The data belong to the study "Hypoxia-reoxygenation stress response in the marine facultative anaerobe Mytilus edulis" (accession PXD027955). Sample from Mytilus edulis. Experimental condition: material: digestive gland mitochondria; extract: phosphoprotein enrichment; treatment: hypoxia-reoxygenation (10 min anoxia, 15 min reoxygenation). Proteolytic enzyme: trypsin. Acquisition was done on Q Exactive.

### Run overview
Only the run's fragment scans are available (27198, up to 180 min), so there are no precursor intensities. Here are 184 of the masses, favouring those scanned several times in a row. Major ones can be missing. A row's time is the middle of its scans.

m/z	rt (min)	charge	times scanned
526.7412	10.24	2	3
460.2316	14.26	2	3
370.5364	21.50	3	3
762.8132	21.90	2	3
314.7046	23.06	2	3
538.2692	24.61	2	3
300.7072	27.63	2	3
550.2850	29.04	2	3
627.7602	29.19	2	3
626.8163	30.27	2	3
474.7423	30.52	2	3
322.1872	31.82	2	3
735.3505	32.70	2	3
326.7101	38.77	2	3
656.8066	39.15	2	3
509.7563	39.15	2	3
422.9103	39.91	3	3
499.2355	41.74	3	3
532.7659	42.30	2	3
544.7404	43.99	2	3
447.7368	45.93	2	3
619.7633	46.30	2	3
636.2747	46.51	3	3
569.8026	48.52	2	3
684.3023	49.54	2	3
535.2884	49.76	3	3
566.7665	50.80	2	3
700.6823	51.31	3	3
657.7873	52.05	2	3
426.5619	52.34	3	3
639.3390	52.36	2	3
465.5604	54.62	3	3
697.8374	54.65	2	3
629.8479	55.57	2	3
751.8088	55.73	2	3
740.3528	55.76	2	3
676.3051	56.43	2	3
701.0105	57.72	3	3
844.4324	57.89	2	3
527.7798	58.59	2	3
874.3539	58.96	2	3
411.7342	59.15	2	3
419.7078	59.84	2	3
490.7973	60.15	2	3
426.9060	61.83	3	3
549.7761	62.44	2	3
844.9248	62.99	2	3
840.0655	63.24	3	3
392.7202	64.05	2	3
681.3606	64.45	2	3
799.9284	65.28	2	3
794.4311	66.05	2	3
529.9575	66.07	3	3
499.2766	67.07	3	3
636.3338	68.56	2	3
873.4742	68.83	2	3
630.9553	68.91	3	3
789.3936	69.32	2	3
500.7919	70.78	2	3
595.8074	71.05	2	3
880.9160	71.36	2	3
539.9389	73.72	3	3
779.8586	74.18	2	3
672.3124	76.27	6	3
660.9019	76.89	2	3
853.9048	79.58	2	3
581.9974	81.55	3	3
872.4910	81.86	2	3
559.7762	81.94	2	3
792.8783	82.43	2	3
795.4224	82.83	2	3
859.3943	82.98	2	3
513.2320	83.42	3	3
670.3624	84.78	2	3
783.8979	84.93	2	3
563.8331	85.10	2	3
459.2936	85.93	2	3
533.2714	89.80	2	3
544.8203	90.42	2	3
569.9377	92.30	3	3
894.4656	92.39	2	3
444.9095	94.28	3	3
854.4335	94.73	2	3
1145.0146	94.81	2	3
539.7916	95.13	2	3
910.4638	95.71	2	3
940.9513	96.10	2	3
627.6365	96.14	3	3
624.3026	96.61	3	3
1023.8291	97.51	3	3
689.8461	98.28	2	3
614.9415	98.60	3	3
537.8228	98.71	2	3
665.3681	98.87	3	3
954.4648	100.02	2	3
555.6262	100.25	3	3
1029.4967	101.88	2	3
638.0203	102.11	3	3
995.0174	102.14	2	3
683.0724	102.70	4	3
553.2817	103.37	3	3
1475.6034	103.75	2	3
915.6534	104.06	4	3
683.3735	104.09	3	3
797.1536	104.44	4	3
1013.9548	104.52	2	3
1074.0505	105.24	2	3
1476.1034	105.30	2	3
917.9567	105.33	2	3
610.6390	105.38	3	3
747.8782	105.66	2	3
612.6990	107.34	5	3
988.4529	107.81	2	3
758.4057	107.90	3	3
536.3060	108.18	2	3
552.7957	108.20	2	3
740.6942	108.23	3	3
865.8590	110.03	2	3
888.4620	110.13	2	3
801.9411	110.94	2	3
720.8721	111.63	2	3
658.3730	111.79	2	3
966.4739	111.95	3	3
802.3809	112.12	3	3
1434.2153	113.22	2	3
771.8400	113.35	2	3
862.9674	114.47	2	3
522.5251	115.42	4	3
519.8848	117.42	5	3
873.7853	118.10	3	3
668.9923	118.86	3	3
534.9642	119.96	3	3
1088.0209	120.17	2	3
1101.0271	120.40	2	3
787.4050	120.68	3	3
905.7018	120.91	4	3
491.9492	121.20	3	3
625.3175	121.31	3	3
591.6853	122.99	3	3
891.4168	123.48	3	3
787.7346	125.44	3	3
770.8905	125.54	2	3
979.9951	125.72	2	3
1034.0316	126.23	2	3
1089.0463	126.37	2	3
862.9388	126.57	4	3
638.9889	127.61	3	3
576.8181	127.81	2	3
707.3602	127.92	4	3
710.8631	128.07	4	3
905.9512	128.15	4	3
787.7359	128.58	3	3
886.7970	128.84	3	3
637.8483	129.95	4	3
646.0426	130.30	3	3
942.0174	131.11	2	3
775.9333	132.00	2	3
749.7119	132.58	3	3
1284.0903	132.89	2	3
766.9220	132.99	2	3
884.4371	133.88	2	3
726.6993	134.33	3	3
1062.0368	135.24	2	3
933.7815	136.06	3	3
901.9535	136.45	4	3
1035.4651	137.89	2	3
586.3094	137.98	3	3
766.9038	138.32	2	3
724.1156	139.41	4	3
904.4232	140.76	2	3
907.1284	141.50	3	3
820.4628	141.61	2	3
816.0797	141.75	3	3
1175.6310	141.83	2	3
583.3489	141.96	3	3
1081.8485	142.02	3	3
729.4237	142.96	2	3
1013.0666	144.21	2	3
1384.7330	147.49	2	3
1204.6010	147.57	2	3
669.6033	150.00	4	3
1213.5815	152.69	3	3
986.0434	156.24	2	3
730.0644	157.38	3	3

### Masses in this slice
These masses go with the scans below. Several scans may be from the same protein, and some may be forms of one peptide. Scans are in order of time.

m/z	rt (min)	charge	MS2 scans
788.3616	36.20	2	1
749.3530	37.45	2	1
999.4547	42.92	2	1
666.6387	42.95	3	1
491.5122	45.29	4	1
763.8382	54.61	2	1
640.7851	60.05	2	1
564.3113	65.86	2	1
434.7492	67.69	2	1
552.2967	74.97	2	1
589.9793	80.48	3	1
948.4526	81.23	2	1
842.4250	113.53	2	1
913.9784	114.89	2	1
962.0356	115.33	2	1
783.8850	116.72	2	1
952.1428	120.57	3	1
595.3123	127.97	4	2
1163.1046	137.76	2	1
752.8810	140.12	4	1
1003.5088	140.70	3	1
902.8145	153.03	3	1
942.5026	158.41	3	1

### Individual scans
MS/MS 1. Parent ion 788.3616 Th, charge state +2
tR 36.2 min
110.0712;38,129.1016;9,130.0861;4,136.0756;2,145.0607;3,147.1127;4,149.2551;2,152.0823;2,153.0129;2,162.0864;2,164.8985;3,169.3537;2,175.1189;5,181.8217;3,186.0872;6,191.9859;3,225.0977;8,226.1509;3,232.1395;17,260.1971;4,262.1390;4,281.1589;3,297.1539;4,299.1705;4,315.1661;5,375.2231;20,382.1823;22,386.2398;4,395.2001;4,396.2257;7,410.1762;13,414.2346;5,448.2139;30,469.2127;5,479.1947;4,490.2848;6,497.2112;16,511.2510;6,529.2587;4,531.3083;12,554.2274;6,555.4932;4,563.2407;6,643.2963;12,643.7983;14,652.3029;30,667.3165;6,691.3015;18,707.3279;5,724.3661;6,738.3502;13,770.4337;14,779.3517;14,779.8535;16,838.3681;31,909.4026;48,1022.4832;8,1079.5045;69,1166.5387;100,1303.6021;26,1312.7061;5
Interpreted peaks:
175.12,y1
232.14,y2
448.21,y4
563.24,y5
691.30,y6
838.37,y7
909.40,y8
1022.48,y9
1079.50,y10
1166.54,y11
1303.60,y12
652.30,y12²⁺
145.06,b2
410.18,b4
497.21,b5
554.23,b6
667.32,b7
738.35,b8
643.30,y12-H2O²⁺
643.80,y12-NH3²⁺
707.33,y13-H2O²⁺
479.19,b5-H2O
382.18,a4
469.21,a5
779.35,parent-H2O²⁺
779.85,parent-NH3²⁺
186.09,GQ internal
225.10,HS internal
395.20,HSGL internal
110.07,Imm-H
Assignment: SGQHSGLAFQDSEGR, probability 99%
From: Fascin (MEDL_43946, A0A8S3TBM3)

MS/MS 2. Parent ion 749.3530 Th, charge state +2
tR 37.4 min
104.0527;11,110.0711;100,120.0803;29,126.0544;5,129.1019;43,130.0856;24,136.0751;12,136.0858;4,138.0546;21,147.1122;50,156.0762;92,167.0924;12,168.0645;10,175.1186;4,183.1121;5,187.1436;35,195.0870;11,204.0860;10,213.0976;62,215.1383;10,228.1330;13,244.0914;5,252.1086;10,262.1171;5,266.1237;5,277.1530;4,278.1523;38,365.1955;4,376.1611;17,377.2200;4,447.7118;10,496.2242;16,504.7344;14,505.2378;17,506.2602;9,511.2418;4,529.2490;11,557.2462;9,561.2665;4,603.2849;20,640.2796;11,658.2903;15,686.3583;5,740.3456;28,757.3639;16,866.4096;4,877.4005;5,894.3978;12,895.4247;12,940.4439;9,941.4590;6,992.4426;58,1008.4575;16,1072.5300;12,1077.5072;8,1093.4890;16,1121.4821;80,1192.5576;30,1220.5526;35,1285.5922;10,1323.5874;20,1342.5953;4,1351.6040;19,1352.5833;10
Interpreted peaks:
147.11,y1
278.15,y2
377.22,y3
506.26,y4
228.13,b2
877.40,b7
992.44,b8
1121.48,b9
1220.55,b10
1351.60,b11
129.10,y1-H2O
130.09,y1-NH3
603.28,y5-H2O
1093.49,a9
1192.56,a10
1323.59,a11
740.35,parent-H2O²⁺
104.05,Imm-M
136.08,Imm-Y
Assignment: LNSYRDQDEVMK, probability 99%
From: COL6A (MEDL_57093, A0A8S3UHC9)

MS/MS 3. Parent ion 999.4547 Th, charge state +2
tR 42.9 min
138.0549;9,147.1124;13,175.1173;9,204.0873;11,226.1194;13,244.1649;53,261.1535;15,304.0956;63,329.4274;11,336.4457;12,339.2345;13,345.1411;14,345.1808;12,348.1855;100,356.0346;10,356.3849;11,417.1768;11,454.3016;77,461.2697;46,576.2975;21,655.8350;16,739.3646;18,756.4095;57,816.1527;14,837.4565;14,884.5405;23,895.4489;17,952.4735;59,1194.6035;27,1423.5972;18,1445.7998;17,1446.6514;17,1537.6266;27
Interpreted peaks:
147.11,y1
261.15,y2
348.19,y3
461.27,y4
576.30,y5
739.36,y6
895.45,y8
952.47,y9
1194.60,y11
1537.63,b15
345.14,ENT internal
Assignment: GTDGENTENKGGVYDISNK, probability 99%
From: E2.7.3.3 (MEDL_52161, A0A8S3U7C5)

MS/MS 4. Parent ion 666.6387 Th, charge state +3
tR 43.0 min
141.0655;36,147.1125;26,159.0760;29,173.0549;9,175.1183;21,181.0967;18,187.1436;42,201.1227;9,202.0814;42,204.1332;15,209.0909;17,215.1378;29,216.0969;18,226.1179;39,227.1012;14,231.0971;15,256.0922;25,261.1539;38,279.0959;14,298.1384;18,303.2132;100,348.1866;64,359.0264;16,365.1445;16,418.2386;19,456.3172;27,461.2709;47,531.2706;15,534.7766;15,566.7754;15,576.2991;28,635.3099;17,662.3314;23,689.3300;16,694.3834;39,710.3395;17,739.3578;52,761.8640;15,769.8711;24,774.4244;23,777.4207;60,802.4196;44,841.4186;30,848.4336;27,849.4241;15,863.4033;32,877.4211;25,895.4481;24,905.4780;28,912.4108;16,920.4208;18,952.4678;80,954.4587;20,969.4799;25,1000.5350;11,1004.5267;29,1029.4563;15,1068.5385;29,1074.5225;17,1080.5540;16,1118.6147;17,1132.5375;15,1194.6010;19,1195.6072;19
The same neutral mass as scan 3, in a different charge state and at about the same time. Shared peaks include scan 3's y2, y3, y4, y5, y6, y8, y9 and y11.
Interpreted peaks:
147.11,y1
261.15,y2
348.19,y3
461.27,y4
576.30,y5
739.36,y6
895.45,y8
952.47,y9
1080.55,y10
1194.60,y11
662.33,y12²⁺
769.87,y14²⁺
920.42,y17²⁺
159.08,b2
141.07,b2-H2O
256.09,b3-H2O
1195.61,y11 iso1
Assignment: GTDGENTENKGGVYDISNK, probability 99%
From: E2.7.3.3 (MEDL_52161, A0A8S3U7C5)

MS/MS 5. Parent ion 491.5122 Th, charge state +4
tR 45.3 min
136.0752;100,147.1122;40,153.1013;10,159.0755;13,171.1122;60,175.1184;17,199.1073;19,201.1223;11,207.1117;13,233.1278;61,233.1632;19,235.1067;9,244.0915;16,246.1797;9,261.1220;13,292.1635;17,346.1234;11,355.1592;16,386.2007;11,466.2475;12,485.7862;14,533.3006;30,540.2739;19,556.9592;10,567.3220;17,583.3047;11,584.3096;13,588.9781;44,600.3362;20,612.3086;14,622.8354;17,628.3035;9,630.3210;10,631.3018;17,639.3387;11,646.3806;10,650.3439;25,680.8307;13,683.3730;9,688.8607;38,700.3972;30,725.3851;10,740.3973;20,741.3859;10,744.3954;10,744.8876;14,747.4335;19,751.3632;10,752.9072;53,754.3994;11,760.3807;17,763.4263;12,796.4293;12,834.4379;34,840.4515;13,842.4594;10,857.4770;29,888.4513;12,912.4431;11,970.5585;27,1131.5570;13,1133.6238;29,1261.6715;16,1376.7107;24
Interpreted peaks:
147.11,y1
246.18,y2
600.34,y5
857.48,y7
970.56,y8
485.79,y8²⁺
1133.62,y9
567.32,y9²⁺
1261.67,y10
1376.71,y11
688.86,y11²⁺
752.91,y12²⁺
834.44,y13²⁺
588.98,y14³⁺
466.25,y15⁴⁺
199.11,b2
583.30,y5-NH3
840.45,y7-NH3
622.84,y10-NH3²⁺
744.40,y12-NH3²⁺
171.11,a2
233.13,PY-CO internal
244.09,DQ internal
261.12,PY internal
292.16,YK internal
355.16,PEQ internal
136.08,Imm-Y
Assignment: TPPYKDQYITRPEQVK, probability 99%
From: REL (MEDL_2397, A0A8S3PVQ6)

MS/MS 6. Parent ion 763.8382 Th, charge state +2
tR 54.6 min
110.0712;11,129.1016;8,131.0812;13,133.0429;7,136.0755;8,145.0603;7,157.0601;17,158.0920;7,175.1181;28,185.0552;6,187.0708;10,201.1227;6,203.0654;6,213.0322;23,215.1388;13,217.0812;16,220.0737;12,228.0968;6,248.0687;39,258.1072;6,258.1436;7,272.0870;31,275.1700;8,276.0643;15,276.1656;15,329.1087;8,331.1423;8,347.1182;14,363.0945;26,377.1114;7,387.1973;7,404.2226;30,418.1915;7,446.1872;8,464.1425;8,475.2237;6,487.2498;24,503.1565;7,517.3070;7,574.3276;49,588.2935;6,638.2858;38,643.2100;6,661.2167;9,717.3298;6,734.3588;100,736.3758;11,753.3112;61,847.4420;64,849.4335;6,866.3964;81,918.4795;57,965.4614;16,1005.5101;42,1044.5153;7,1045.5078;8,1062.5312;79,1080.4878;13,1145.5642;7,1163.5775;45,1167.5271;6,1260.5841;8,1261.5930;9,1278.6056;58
Interpreted peaks:
275.17,y2
487.25,y4
588.29,y5
129.10,y1-H2O
258.14,y2-NH3
1080.49,y9-H2O
215.14,a2
136.08,Imm-Y
Assignment: ELGEAM[Oxidation]EYTPDQK, probability 90%
From: Large ribosomal subunit protein bL32m (MEDL_62469, A0A8S3V3A2)

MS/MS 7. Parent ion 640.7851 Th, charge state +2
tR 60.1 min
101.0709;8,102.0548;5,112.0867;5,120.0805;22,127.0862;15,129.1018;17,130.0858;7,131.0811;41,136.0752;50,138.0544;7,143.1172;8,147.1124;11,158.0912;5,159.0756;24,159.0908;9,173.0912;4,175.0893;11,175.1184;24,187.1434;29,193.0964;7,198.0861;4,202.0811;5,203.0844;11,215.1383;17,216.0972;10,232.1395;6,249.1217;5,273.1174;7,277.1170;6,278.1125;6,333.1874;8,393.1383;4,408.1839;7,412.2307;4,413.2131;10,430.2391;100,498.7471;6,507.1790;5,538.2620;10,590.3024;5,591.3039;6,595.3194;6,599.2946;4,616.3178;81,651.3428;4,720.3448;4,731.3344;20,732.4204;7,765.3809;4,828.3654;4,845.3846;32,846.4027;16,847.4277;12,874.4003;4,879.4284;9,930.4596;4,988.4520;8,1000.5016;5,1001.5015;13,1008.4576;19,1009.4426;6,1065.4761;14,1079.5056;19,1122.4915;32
Interpreted peaks:
175.12,y1
232.14,y2
333.19,y3
430.24,y4
616.32,y5
845.38,y7
1008.46,y8
1065.48,y9
1122.49,y10
159.08,b2
216.10,b3
273.12,b4
158.09,y1-NH3
412.23,y4-H2O
413.21,y4-NH3
599.29,y5-NH3
828.37,y7-NH3
198.09,b3-H2O
131.08,a2
278.11,YN internal
393.14,YND internal
112.09,Imm-R-NH3
136.08,Imm-Y
159.09,Imm-W
Assignment: SAGGYNDWPTGR, probability 99%
From: E2.7.3.3 (MEDL_52161, A0A8S3U7C5)

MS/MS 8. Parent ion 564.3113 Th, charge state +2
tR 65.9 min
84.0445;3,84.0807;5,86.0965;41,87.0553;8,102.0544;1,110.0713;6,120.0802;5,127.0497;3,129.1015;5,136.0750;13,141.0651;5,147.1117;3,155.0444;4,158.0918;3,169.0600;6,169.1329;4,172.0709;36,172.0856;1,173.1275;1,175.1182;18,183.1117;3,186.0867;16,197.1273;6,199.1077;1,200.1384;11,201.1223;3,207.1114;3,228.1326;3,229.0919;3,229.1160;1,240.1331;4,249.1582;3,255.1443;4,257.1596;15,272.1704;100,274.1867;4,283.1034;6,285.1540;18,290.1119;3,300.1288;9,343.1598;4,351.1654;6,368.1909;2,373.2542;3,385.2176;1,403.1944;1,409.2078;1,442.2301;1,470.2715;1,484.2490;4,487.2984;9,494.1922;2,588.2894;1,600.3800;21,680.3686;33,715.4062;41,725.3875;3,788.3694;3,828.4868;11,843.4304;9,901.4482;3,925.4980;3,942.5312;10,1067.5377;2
Interpreted peaks:
175.12,y1
274.19,y2
373.25,y3
487.30,y4
600.38,y5
715.41,y6
828.49,y7
942.53,y8
186.09,b2
300.13,b3
257.16,y2-NH3
470.27,y4-NH3
925.50,y8-NH3
169.06,b2-NH3
283.10,b3-NH3
158.09,a2
343.16,NID internal
442.23,DLNV internal
86.10,Imm-L/I
87.06,Imm-N
Assignment: ANNIDLNVVR, probability 99%
From: REL (MEDL_2397, A0A8S3PVQ6)
Probable co-eluting peptide: GNIYPVPDPR (2+), giving b2 172.07, y2 272.17, b3 285.15, y4 484.25, y6 680.37, y7 843.43

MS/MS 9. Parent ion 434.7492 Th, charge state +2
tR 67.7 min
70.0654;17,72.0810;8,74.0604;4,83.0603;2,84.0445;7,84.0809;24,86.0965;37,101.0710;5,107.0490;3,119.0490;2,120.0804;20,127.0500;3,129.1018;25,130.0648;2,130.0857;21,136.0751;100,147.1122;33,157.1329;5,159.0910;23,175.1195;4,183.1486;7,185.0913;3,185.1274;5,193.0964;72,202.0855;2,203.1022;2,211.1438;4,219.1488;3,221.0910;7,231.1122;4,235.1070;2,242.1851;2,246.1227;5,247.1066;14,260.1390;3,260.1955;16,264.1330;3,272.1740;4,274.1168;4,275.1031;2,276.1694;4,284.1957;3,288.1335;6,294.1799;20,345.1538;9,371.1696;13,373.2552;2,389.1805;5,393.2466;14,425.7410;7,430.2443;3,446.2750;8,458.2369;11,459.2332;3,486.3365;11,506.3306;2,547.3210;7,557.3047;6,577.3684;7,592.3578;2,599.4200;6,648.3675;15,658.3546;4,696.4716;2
Interpreted peaks:
147.11,y1
294.18,y2
393.25,y3
506.33,y4
577.37,y5
129.10,y1-H2O
130.09,y1-NH3
276.17,y2-H2O
274.12,b2-H2O
275.10,b2-NH3
345.15,b3-H2O
458.24,b4-H2O
557.30,b5-H2O
101.07,a1
264.13,a2
425.74,parent-H2O²⁺
157.13,AI-CO internal
185.13,AI internal
235.11,YA internal
284.20,AIV internal
72.08,Imm-V
84.04,Imm-Q-NH3
84.08,Imm-K-NH3
86.10,Imm-L/I
120.08,Imm-F
136.08,Imm-Y
Assignment: QYAIVFK, probability 99%
From: REL (MEDL_2397, A0A8S3PVQ6)
Probable co-eluting peptide: GDPLLVVR (2+), giving y1 175.12, y3 373.26, y4 486.34, y5 599.42, y6 696.47

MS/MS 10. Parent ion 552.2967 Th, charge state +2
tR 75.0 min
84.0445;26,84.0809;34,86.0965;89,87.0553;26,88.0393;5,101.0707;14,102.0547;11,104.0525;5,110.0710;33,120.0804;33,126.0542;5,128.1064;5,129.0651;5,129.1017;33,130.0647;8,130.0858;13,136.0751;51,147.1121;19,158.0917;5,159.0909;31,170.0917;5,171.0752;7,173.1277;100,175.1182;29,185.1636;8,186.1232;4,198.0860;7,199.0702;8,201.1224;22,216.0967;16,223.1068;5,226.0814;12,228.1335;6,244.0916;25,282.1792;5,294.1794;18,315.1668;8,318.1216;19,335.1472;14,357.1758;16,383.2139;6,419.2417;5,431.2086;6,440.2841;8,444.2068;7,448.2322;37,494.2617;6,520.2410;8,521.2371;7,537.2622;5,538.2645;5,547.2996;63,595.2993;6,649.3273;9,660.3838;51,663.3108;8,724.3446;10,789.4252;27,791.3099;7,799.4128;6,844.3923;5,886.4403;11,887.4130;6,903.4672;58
Interpreted peaks:
175.12,y1
335.15,y2
448.23,y3
547.30,y4
660.38,y5
789.43,y6
903.47,y7
201.12,b2
315.17,b3
444.21,b4
158.09,y1-NH3
318.12,y2-NH3
431.21,y3-NH3
886.44,y7-NH3
173.13,a2
216.10,NE-CO internal
226.08,NE-H2O internal
228.13,LN internal
244.09,NE internal
357.18,LNE internal
84.04,Imm-E-H2O
86.10,Imm-L/I
87.06,Imm-N
102.05,Imm-E
Assignment: SLNELVIC[Carbamidomethyl]R, probability 99%
From: REL (MEDL_2397, A0A8S3PVQ6)

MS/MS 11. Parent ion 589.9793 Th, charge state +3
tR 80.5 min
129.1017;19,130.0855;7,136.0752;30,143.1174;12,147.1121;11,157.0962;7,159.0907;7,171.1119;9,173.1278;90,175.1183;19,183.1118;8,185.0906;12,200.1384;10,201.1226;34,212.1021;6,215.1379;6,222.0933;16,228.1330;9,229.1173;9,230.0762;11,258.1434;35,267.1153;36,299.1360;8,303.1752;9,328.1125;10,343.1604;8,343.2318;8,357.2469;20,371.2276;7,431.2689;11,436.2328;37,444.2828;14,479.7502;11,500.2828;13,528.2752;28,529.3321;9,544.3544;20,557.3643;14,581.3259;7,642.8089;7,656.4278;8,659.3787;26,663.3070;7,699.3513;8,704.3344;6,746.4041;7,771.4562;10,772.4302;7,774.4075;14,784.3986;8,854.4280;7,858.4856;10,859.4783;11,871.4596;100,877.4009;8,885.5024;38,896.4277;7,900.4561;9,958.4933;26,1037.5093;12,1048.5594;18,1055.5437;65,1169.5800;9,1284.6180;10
Interpreted peaks:
175.12,y1
303.18,y2
431.27,y3
544.35,y4
659.38,y5
774.41,y6
871.46,y7
436.23,y7²⁺
958.49,y8
479.75,y8²⁺
1055.54,y9
528.28,y9²⁺
1169.58,y10
1284.62,y11
642.81,y11²⁺
699.35,y12²⁺
784.40,y14²⁺
201.12,b2
258.14,b3
371.23,b4
854.43,y7-NH3
183.11,b2-H2O
581.33,b6-H2O
173.13,a2
343.23,a4
143.12,LG-CO internal
157.10,PS-CO internal
171.11,LG internal
185.09,PS internal
212.10,NP internal
229.12,LD internal
230.08,DN internal
299.14,NPS internal
328.11,PDD internal
343.16,LDN internal
Assignment: SLGLLDNPSPDDIKQR, probability 99%
From: REL (MEDL_2397, A0A8S3PVQ6)

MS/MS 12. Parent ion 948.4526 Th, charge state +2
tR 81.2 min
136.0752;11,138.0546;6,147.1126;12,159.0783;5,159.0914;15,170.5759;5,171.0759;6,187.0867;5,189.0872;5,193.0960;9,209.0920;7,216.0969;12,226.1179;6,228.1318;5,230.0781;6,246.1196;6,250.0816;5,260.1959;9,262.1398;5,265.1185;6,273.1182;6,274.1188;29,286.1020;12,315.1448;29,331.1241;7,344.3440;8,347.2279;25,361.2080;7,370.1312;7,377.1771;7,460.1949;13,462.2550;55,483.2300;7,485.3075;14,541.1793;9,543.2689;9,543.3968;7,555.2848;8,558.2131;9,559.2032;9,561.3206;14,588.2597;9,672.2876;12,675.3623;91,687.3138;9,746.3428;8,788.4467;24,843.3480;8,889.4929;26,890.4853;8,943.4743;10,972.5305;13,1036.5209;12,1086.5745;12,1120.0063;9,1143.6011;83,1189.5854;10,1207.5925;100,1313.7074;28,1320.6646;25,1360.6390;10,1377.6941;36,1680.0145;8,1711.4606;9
Interpreted peaks:
147.11,y1
260.20,y2
347.23,y3
462.26,y4
561.32,y5
675.36,y6
788.45,y7
889.49,y8
1036.52,y9
1207.59,y11
1320.66,y12
1377.69,y13
189.09,b2
972.53,y9-CH4SO
1086.57,y10-CH4SO
1143.60,y11-CH4SO
1189.59,y11-H2O
1313.71,y13-CH4SO
171.08,b2-H2O
286.10,b3-H2O
558.21,b6-H2O
559.20,b6-NH3
672.29,b7-NH3
843.35,b9-NH3
216.10,NT internal
228.13,IN internal
230.08,DN internal
273.12,NTG internal
331.12,DNT internal
Assignment: TSDNTGIGNM[Oxidation]TINVDSLK, probability 99%
From: REL (MEDL_2397, A0A8S3PVQ6)

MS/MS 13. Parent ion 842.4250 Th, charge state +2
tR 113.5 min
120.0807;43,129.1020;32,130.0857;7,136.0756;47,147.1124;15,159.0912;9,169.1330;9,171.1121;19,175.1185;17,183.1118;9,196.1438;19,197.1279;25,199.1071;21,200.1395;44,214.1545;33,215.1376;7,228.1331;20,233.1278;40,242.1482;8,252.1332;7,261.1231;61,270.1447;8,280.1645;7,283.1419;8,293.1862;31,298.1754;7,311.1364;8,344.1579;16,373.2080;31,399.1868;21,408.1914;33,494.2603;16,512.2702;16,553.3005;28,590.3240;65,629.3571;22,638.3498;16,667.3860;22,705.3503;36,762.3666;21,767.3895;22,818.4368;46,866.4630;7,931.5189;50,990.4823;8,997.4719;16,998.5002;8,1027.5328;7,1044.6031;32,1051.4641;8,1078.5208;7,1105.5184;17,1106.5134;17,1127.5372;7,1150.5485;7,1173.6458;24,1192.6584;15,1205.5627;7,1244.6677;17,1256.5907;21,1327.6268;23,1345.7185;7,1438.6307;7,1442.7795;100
Interpreted peaks: -
Assignment: no confident match
Seems to contain ions of: QLPTAELLLDGTSAVR (2+), giving y1 175.12, b2 242.15, y6 590.32, y7 705.35, y8 818.44, y9 931.52, y10 1044.60, y11 1173.65, y14 1442.78

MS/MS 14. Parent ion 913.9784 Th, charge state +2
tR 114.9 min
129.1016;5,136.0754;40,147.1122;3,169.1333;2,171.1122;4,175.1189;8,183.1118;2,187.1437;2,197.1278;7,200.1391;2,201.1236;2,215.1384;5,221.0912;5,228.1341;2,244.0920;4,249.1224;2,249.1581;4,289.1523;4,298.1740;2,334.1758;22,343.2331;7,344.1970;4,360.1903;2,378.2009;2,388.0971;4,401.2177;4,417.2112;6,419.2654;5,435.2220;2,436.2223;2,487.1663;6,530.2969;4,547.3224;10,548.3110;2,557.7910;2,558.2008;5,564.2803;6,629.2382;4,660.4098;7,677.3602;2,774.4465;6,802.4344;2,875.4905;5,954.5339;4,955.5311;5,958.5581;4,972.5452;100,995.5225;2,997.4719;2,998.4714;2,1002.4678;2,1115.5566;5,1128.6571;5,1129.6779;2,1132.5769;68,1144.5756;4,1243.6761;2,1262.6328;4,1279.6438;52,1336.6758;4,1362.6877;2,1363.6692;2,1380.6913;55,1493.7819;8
Interpreted peaks:
175.12,y1
547.32,y5
660.41,y6
774.45,y7
875.49,y8
972.55,y9
1132.58,y10
1279.64,y11
1380.69,y12
1493.78,y13
171.11,b2
334.18,b3
548.31,b5
954.53,y9-H2O
1115.56,y10-NH3
557.79,y10-H2O²⁺
1362.69,y12-H2O
1363.67,y12-NH3
530.30,b5-H2O
677.36,b6-H2O
1262.63,b11-H2O
187.14,LT-CO internal
197.13,LT-H2O internal
200.14,NL-CO internal
215.14,LT internal
221.09,GY internal
228.13,NL internal
249.12,TF internal
360.19,YLT-H2O internal
378.20,YLT internal
435.22,GYLT internal
136.08,Imm-Y
955.53,y9-H2O iso1
Assignment: LGYLTFC[Carbamidomethyl]PTNLGTTLR, probability 99%
From: E2.7.3.3 (MEDL_52161, A0A8S3U7C5)

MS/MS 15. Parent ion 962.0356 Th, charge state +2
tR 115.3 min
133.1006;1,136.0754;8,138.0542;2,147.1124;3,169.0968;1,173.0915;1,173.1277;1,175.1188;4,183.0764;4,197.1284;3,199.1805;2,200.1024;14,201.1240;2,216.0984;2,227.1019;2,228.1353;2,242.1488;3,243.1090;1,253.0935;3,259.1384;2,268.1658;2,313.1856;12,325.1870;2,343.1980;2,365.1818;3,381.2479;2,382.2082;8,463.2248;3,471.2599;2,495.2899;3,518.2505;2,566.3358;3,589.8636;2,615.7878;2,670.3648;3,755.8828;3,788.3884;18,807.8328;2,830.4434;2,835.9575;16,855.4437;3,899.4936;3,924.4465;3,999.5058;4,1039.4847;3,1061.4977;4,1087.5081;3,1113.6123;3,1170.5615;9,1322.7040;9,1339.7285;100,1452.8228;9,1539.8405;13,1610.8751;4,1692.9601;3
Interpreted peaks:
175.12,y1
899.49,y7
1339.73,y11
670.36,y11²⁺
1452.82,y12
1539.84,y13
1610.88,y14
200.10,b2
313.19,b3
471.26,b5
1322.70,y11-NH3
183.08,b2-NH3
566.34,b6-H2O
173.13,SL-CO internal
201.12,SL internal
227.10,PE internal
242.15,QL internal
243.11,QN internal
325.19,TLQ-H2O internal
343.20,TLQ internal
Assignment: AQLASLPETLQNQLLQR, probability 90%
From: REL (MEDL_2397, A0A8S3PVQ6)

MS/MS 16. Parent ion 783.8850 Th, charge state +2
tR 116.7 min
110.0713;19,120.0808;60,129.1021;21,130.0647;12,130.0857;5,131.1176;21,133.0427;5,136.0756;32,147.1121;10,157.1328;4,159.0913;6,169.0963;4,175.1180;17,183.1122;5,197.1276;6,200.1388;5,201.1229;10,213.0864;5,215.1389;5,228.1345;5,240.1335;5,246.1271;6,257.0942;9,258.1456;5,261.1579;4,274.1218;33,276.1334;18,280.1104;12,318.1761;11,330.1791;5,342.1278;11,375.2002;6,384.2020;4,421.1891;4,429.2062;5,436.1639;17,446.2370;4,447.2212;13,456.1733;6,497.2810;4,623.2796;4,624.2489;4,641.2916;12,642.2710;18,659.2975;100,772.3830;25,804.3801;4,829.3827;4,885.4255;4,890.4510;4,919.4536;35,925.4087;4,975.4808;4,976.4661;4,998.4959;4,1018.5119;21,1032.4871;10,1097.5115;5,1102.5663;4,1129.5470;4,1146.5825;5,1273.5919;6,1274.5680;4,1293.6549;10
Interpreted peaks:
147.11,y1
318.18,y3
447.22,y4
659.30,y6
772.38,y7
919.45,y8
1018.51,y9
1146.58,y10
1293.65,y11
274.12,b2
421.19,b3
129.10,y1-H2O
130.09,y1-NH3
429.21,y4-H2O
641.29,y6-H2O
642.27,y6-NH3
1129.55,y10-NH3
890.45,b7-H2O
246.13,a2
200.14,QV-CO internal
213.09,PD internal
228.13,QV internal
261.16,FL internal
276.13,FQ internal
342.13,PDE internal
375.20,FQV internal
436.16,C[Carbamidomethyl]FQ internal
456.17,PDEN internal
120.08,Imm-F
133.04,Imm-C(cam)
Assignment: LC[Carbamidomethyl]FQVFLPDENGK, probability 99%
From: REL (MEDL_2397, A0A8S3PVQ6)

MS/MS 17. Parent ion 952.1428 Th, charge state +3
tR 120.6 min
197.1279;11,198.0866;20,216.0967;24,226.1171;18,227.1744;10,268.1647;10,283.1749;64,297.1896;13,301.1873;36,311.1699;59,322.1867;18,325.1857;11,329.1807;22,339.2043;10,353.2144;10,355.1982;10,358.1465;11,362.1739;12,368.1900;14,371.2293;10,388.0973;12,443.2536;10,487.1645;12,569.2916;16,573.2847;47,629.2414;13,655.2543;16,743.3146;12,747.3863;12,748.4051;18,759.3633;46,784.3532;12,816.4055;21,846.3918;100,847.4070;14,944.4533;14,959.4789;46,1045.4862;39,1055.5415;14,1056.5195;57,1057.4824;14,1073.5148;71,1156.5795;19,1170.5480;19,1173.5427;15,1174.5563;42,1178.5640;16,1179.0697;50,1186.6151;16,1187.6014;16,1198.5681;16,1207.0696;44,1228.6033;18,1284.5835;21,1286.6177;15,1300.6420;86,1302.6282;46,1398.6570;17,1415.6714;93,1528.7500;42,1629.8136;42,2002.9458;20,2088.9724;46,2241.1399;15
Interpreted peaks:
322.19,y2
573.28,y4
759.36,y5
846.39,y6
959.48,y7
1073.51,y8
1186.62,y9
1300.64,y10
1415.67,y11
1528.75,y12
1629.81,y13
2088.97,y17
1178.56,y20²⁺
1207.07,y21²⁺
216.10,b3
329.18,b4
1398.66,y11-NH3
1198.57,y21-NH3²⁺
198.09,b3-H2O
311.17,b4-H2O
301.19,a4
226.12,GPA internal
227.17,II internal
268.16,IGP internal
325.19,GPAV internal
355.20,PAVS internal
371.23,GSII internal
Assignment: AGSIIGPAVSENETIDNLNLSWNHFR, probability 99%
From: Uncharacterized protein (MEDL_53914, A0A8S3UGY9)

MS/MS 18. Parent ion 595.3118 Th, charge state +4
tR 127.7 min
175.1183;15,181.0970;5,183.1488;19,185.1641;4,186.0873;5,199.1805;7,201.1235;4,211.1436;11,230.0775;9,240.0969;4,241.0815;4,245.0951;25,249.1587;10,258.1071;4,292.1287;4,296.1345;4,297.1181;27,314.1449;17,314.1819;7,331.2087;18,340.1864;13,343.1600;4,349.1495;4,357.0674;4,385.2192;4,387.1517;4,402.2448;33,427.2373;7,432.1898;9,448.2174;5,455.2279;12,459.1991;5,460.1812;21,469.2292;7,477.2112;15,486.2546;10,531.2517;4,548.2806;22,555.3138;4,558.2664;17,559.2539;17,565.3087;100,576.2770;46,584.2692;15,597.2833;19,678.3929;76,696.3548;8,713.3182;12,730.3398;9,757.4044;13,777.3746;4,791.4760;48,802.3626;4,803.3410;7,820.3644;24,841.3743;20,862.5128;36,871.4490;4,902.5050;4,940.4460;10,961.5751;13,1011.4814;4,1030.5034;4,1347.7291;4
Interpreted peaks: -
Assignment: unassigned

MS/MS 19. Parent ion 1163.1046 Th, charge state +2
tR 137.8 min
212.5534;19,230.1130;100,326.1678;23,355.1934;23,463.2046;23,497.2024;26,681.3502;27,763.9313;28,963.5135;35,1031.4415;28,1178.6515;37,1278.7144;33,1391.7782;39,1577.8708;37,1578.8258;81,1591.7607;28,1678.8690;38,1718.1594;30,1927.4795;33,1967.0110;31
Interpreted peaks:
963.51,y8
1278.71,y11
1391.78,y12
1577.87,y14
1678.87,y15
230.11,b2
Assignment: TQESSLTGEITTLQQQFTALK picked at isotope +1, probability 90%
From: HIP1 (MEDL_4585, A0A8S3PZV9)

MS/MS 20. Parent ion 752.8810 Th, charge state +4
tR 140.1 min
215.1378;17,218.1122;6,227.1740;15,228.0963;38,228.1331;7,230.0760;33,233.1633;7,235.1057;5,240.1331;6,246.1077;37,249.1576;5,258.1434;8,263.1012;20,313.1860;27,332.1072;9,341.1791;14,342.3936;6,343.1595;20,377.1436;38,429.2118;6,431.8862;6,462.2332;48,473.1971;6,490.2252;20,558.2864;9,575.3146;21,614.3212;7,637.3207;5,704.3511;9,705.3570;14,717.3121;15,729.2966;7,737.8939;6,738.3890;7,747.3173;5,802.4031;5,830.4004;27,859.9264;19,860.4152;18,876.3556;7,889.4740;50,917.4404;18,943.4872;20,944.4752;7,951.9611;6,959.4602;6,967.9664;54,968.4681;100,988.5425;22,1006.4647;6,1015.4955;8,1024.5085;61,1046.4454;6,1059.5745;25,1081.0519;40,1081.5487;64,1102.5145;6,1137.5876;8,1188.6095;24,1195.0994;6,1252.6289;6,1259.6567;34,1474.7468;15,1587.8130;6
Interpreted peaks:
462.23,y3
575.31,y4
704.35,y5
889.47,y7
988.54,y8
1059.57,y9
1188.61,y10
1259.66,y11
737.89,y13²⁺
859.93,y15²⁺
917.44,y16²⁺
967.97,y17²⁺
1024.51,y18²⁺
1081.05,y19²⁺
1137.59,y20²⁺
246.11,b3
258.14,y2-H2O
558.29,y4-NH3
959.46,y17-NH3²⁺
1015.50,y18-H2O²⁺
228.10,b3-H2O
341.18,b4-H2O
717.31,b7-H2O
830.40,b8-H2O
943.49,b9-H2O
944.48,b9-NH3
218.11,a3
215.14,TI internal
227.17,IL internal
228.13,NI internal
230.08,DN internal
235.11,FD-CO internal
263.10,FD internal
332.11,TDD internal
343.16,DNI internal
377.14,FDN internal
429.21,ELW internal
490.23,IFDN internal
738.39,y13²⁺ iso1
968.47,y17²⁺ iso1
1081.55,y19²⁺ iso1
Assignment: SGTIFDNILITDDESKAEAVGKELWEK, probability 75%

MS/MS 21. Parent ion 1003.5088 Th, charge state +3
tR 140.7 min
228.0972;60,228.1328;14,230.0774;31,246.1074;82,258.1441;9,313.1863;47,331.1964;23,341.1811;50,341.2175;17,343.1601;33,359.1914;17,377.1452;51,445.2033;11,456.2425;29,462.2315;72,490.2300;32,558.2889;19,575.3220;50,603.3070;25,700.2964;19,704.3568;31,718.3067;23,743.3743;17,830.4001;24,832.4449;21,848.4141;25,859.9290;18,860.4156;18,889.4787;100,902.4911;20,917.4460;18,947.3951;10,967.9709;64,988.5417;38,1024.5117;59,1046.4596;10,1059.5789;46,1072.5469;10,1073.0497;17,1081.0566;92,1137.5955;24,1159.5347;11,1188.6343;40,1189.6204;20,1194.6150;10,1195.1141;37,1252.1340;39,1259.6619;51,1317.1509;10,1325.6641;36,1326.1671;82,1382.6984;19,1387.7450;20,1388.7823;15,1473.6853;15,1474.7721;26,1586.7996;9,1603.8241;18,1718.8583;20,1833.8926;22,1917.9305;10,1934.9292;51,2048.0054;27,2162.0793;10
Interpreted peaks:
462.23,y3
575.32,y4
704.36,y5
832.44,y6
889.48,y7
988.54,y8
1059.58,y9
1188.63,y10
1259.66,y11
1387.75,y12
1474.77,y13
1603.82,y14
1718.86,y15
859.93,y15²⁺
1833.89,y16
917.45,y16²⁺
1934.93,y17
967.97,y17²⁺
2048.01,y18
1024.51,y18²⁺
1081.06,y19²⁺
1137.60,y20²⁺
1194.62,y21²⁺
1252.13,y22²⁺
1325.66,y23²⁺
246.11,b3
359.19,b4
848.41,b8
258.14,y2-H2O
445.20,y3-NH3
558.29,y4-NH3
1586.80,y14-NH3
1917.93,y17-NH3
1072.55,y19-NH3²⁺
1317.15,y23-NH3²⁺
228.10,b3-H2O
341.18,b4-H2O
718.31,b7-NH3
830.40,b8-H2O
331.20,a4
228.13,NI internal
230.08,DN internal
341.22,NIL internal
343.16,DNI internal
377.15,FDN internal
456.24,DNIL internal
490.23,IFDN internal
1073.05,y19-NH3²⁺ iso1
1326.17,y23²⁺ iso1
Assignment: SGTIFDNILITDDESKAEAVGKELWEK, probability 75%

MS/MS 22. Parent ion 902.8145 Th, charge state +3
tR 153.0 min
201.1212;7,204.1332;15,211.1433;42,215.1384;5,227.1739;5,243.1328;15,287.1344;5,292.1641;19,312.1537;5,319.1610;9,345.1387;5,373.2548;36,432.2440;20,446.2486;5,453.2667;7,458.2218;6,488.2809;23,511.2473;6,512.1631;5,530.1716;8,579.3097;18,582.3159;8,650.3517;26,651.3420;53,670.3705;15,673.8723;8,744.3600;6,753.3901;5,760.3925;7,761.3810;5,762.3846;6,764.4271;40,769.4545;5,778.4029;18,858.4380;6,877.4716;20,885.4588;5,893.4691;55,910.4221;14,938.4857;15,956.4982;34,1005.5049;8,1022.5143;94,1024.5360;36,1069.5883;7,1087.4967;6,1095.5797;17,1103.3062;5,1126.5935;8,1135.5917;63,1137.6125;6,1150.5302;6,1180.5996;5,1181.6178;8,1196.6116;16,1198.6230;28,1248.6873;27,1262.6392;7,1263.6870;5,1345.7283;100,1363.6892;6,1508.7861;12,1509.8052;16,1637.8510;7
Interpreted peaks:
373.25,y3
488.28,y4
651.34,y5
764.43,y6
893.47,y7
1022.51,y8
1135.59,y9
1248.69,y10
1345.73,y11
1508.79,y12
1637.85,y13
670.37,b6
885.46,b9
956.50,b10
1069.59,b11
1198.62,b12
938.49,b10-H2O
1180.60,b12-H2O
211.14,PL internal
215.14,LT internal
227.17,LI internal
243.13,IE internal
287.13,TGGA internal
345.14,TDQ internal
453.27,PLIE internal
458.22,LTDQ internal
Assignment: VLTDQLTGGAIEYPLIEEIYDVVR, probability 99%
From: RETSAT (MEDL_20503, A0A8S3RM98)

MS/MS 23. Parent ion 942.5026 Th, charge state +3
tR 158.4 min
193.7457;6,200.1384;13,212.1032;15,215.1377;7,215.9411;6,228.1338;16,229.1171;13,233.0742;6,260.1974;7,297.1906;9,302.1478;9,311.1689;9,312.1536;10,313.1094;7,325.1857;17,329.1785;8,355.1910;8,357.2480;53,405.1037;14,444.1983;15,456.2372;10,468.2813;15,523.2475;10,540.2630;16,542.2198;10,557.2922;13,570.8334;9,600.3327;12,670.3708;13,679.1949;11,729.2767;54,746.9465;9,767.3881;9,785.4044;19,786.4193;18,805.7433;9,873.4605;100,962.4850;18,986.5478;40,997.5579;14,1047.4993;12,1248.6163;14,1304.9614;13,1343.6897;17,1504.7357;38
Interpreted peaks:
260.20,y2
357.25,y3
600.33,y5
873.46,y8
986.55,y9
1343.69,y12
228.13,b2
329.18,b3
557.29,b5
670.37,b6
785.40,b7
997.56,b9
468.28,y4-NH3
311.17,b3-H2O
312.15,b3-NH3
540.26,b5-NH3
767.39,b7-H2O
200.14,a2
212.10,PN internal
215.14,LT internal
229.12,DL internal
325.19,PNL internal
405.10,C[Carbamidomethyl]ED internal
Assignment: NLTDLIDLVPNLC[Carbamidomethyl]EDLLSSVDQPLK picked at isotope +1, probability 85%
From: F-actin-capping protein subunit beta (MEDL_27842, A0A8S3RZX3)

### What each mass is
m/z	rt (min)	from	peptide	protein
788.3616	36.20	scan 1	SGQHSGLAFQDSEGR	Fascin (A0A8S3TBM3)
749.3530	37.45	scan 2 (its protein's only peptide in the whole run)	LNSYRDQDEVMK	COL6A (A0A8S3UHC9) (rests on one peptide)
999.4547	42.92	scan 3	GTDGENTENKGGVYDISNK	E2.7.3.3 (A0A8S3U7C5)
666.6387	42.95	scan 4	GTDGENTENKGGVYDISNK	E2.7.3.3 (A0A8S3U7C5)
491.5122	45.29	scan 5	TPPYKDQYITRPEQVK	REL (A0A8S3PVQ6)
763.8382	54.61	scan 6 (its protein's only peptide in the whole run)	ELGEAM[Oxidation]EYTPDQK	Large ribosomal subunit protein bL32m (A0A8S3V3A2) (rests on one peptide)
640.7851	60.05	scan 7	SAGGYNDWPTGR	E2.7.3.3 (A0A8S3U7C5)
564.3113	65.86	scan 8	ANNIDLNVVR	REL (A0A8S3PVQ6)
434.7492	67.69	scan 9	QYAIVFK	REL (A0A8S3PVQ6)
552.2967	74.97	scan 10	SLNELVIC[Carbamidomethyl]R	REL (A0A8S3PVQ6)
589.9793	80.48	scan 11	SLGLLDNPSPDDIKQR	REL (A0A8S3PVQ6)
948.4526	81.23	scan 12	TSDNTGIGNM[Oxidation]TINVDSLK	REL (A0A8S3PVQ6)
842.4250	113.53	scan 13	unknown	-
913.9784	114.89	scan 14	LGYLTFC[Carbamidomethyl]PTNLGTTLR	E2.7.3.3 (A0A8S3U7C5)
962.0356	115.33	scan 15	AQLASLPETLQNQLLQR	REL (A0A8S3PVQ6)
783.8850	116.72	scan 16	LC[Carbamidomethyl]FQVFLPDENGK	REL (A0A8S3PVQ6)
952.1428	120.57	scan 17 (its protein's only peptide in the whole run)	AGSIIGPAVSENETIDNLNLSWNHFR	Uncharacterized protein (A0A8S3UGY9) (rests on one peptide)
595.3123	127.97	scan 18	unknown	-
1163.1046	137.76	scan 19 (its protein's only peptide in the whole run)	TQESSLTGEITTLQQQFTALK picked at isotope +1	HIP1 (A0A8S3PZV9) (rests on one peptide)
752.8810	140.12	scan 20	SGTIFDNILITDDESKAEAVGKELWEK (uncertain)	-
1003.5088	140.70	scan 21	SGTIFDNILITDDESKAEAVGKELWEK (uncertain)	-
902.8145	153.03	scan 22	VLTDQLTGGAIEYPLIEEIYDVVR	RETSAT (A0A8S3RM98)
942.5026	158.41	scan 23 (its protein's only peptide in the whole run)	NLTDLIDLVPNLC[Carbamidomethyl]EDLLSSVDQPLK picked at isotope +1	F-actin-capping protein subunit beta (A0A8S3RZX3) (rests on one peptide)

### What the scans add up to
- Scans 3, 4, 7 and 14: 3 peptides of E2.7.3.3 (MEDL_52161, A0A8S3U7C5). These scans cover residues 190-201, 258-273 and 302-320 of its 352 residues.
- Scans 5, 8, 9, 10, 11, 12, 15 and 16: 8 peptides of REL (MEDL_2397, A0A8S3PVQ6). These scans cover residues 223-245, 263-271, 326-348, 391-406 and 450-484 of its 597 residues.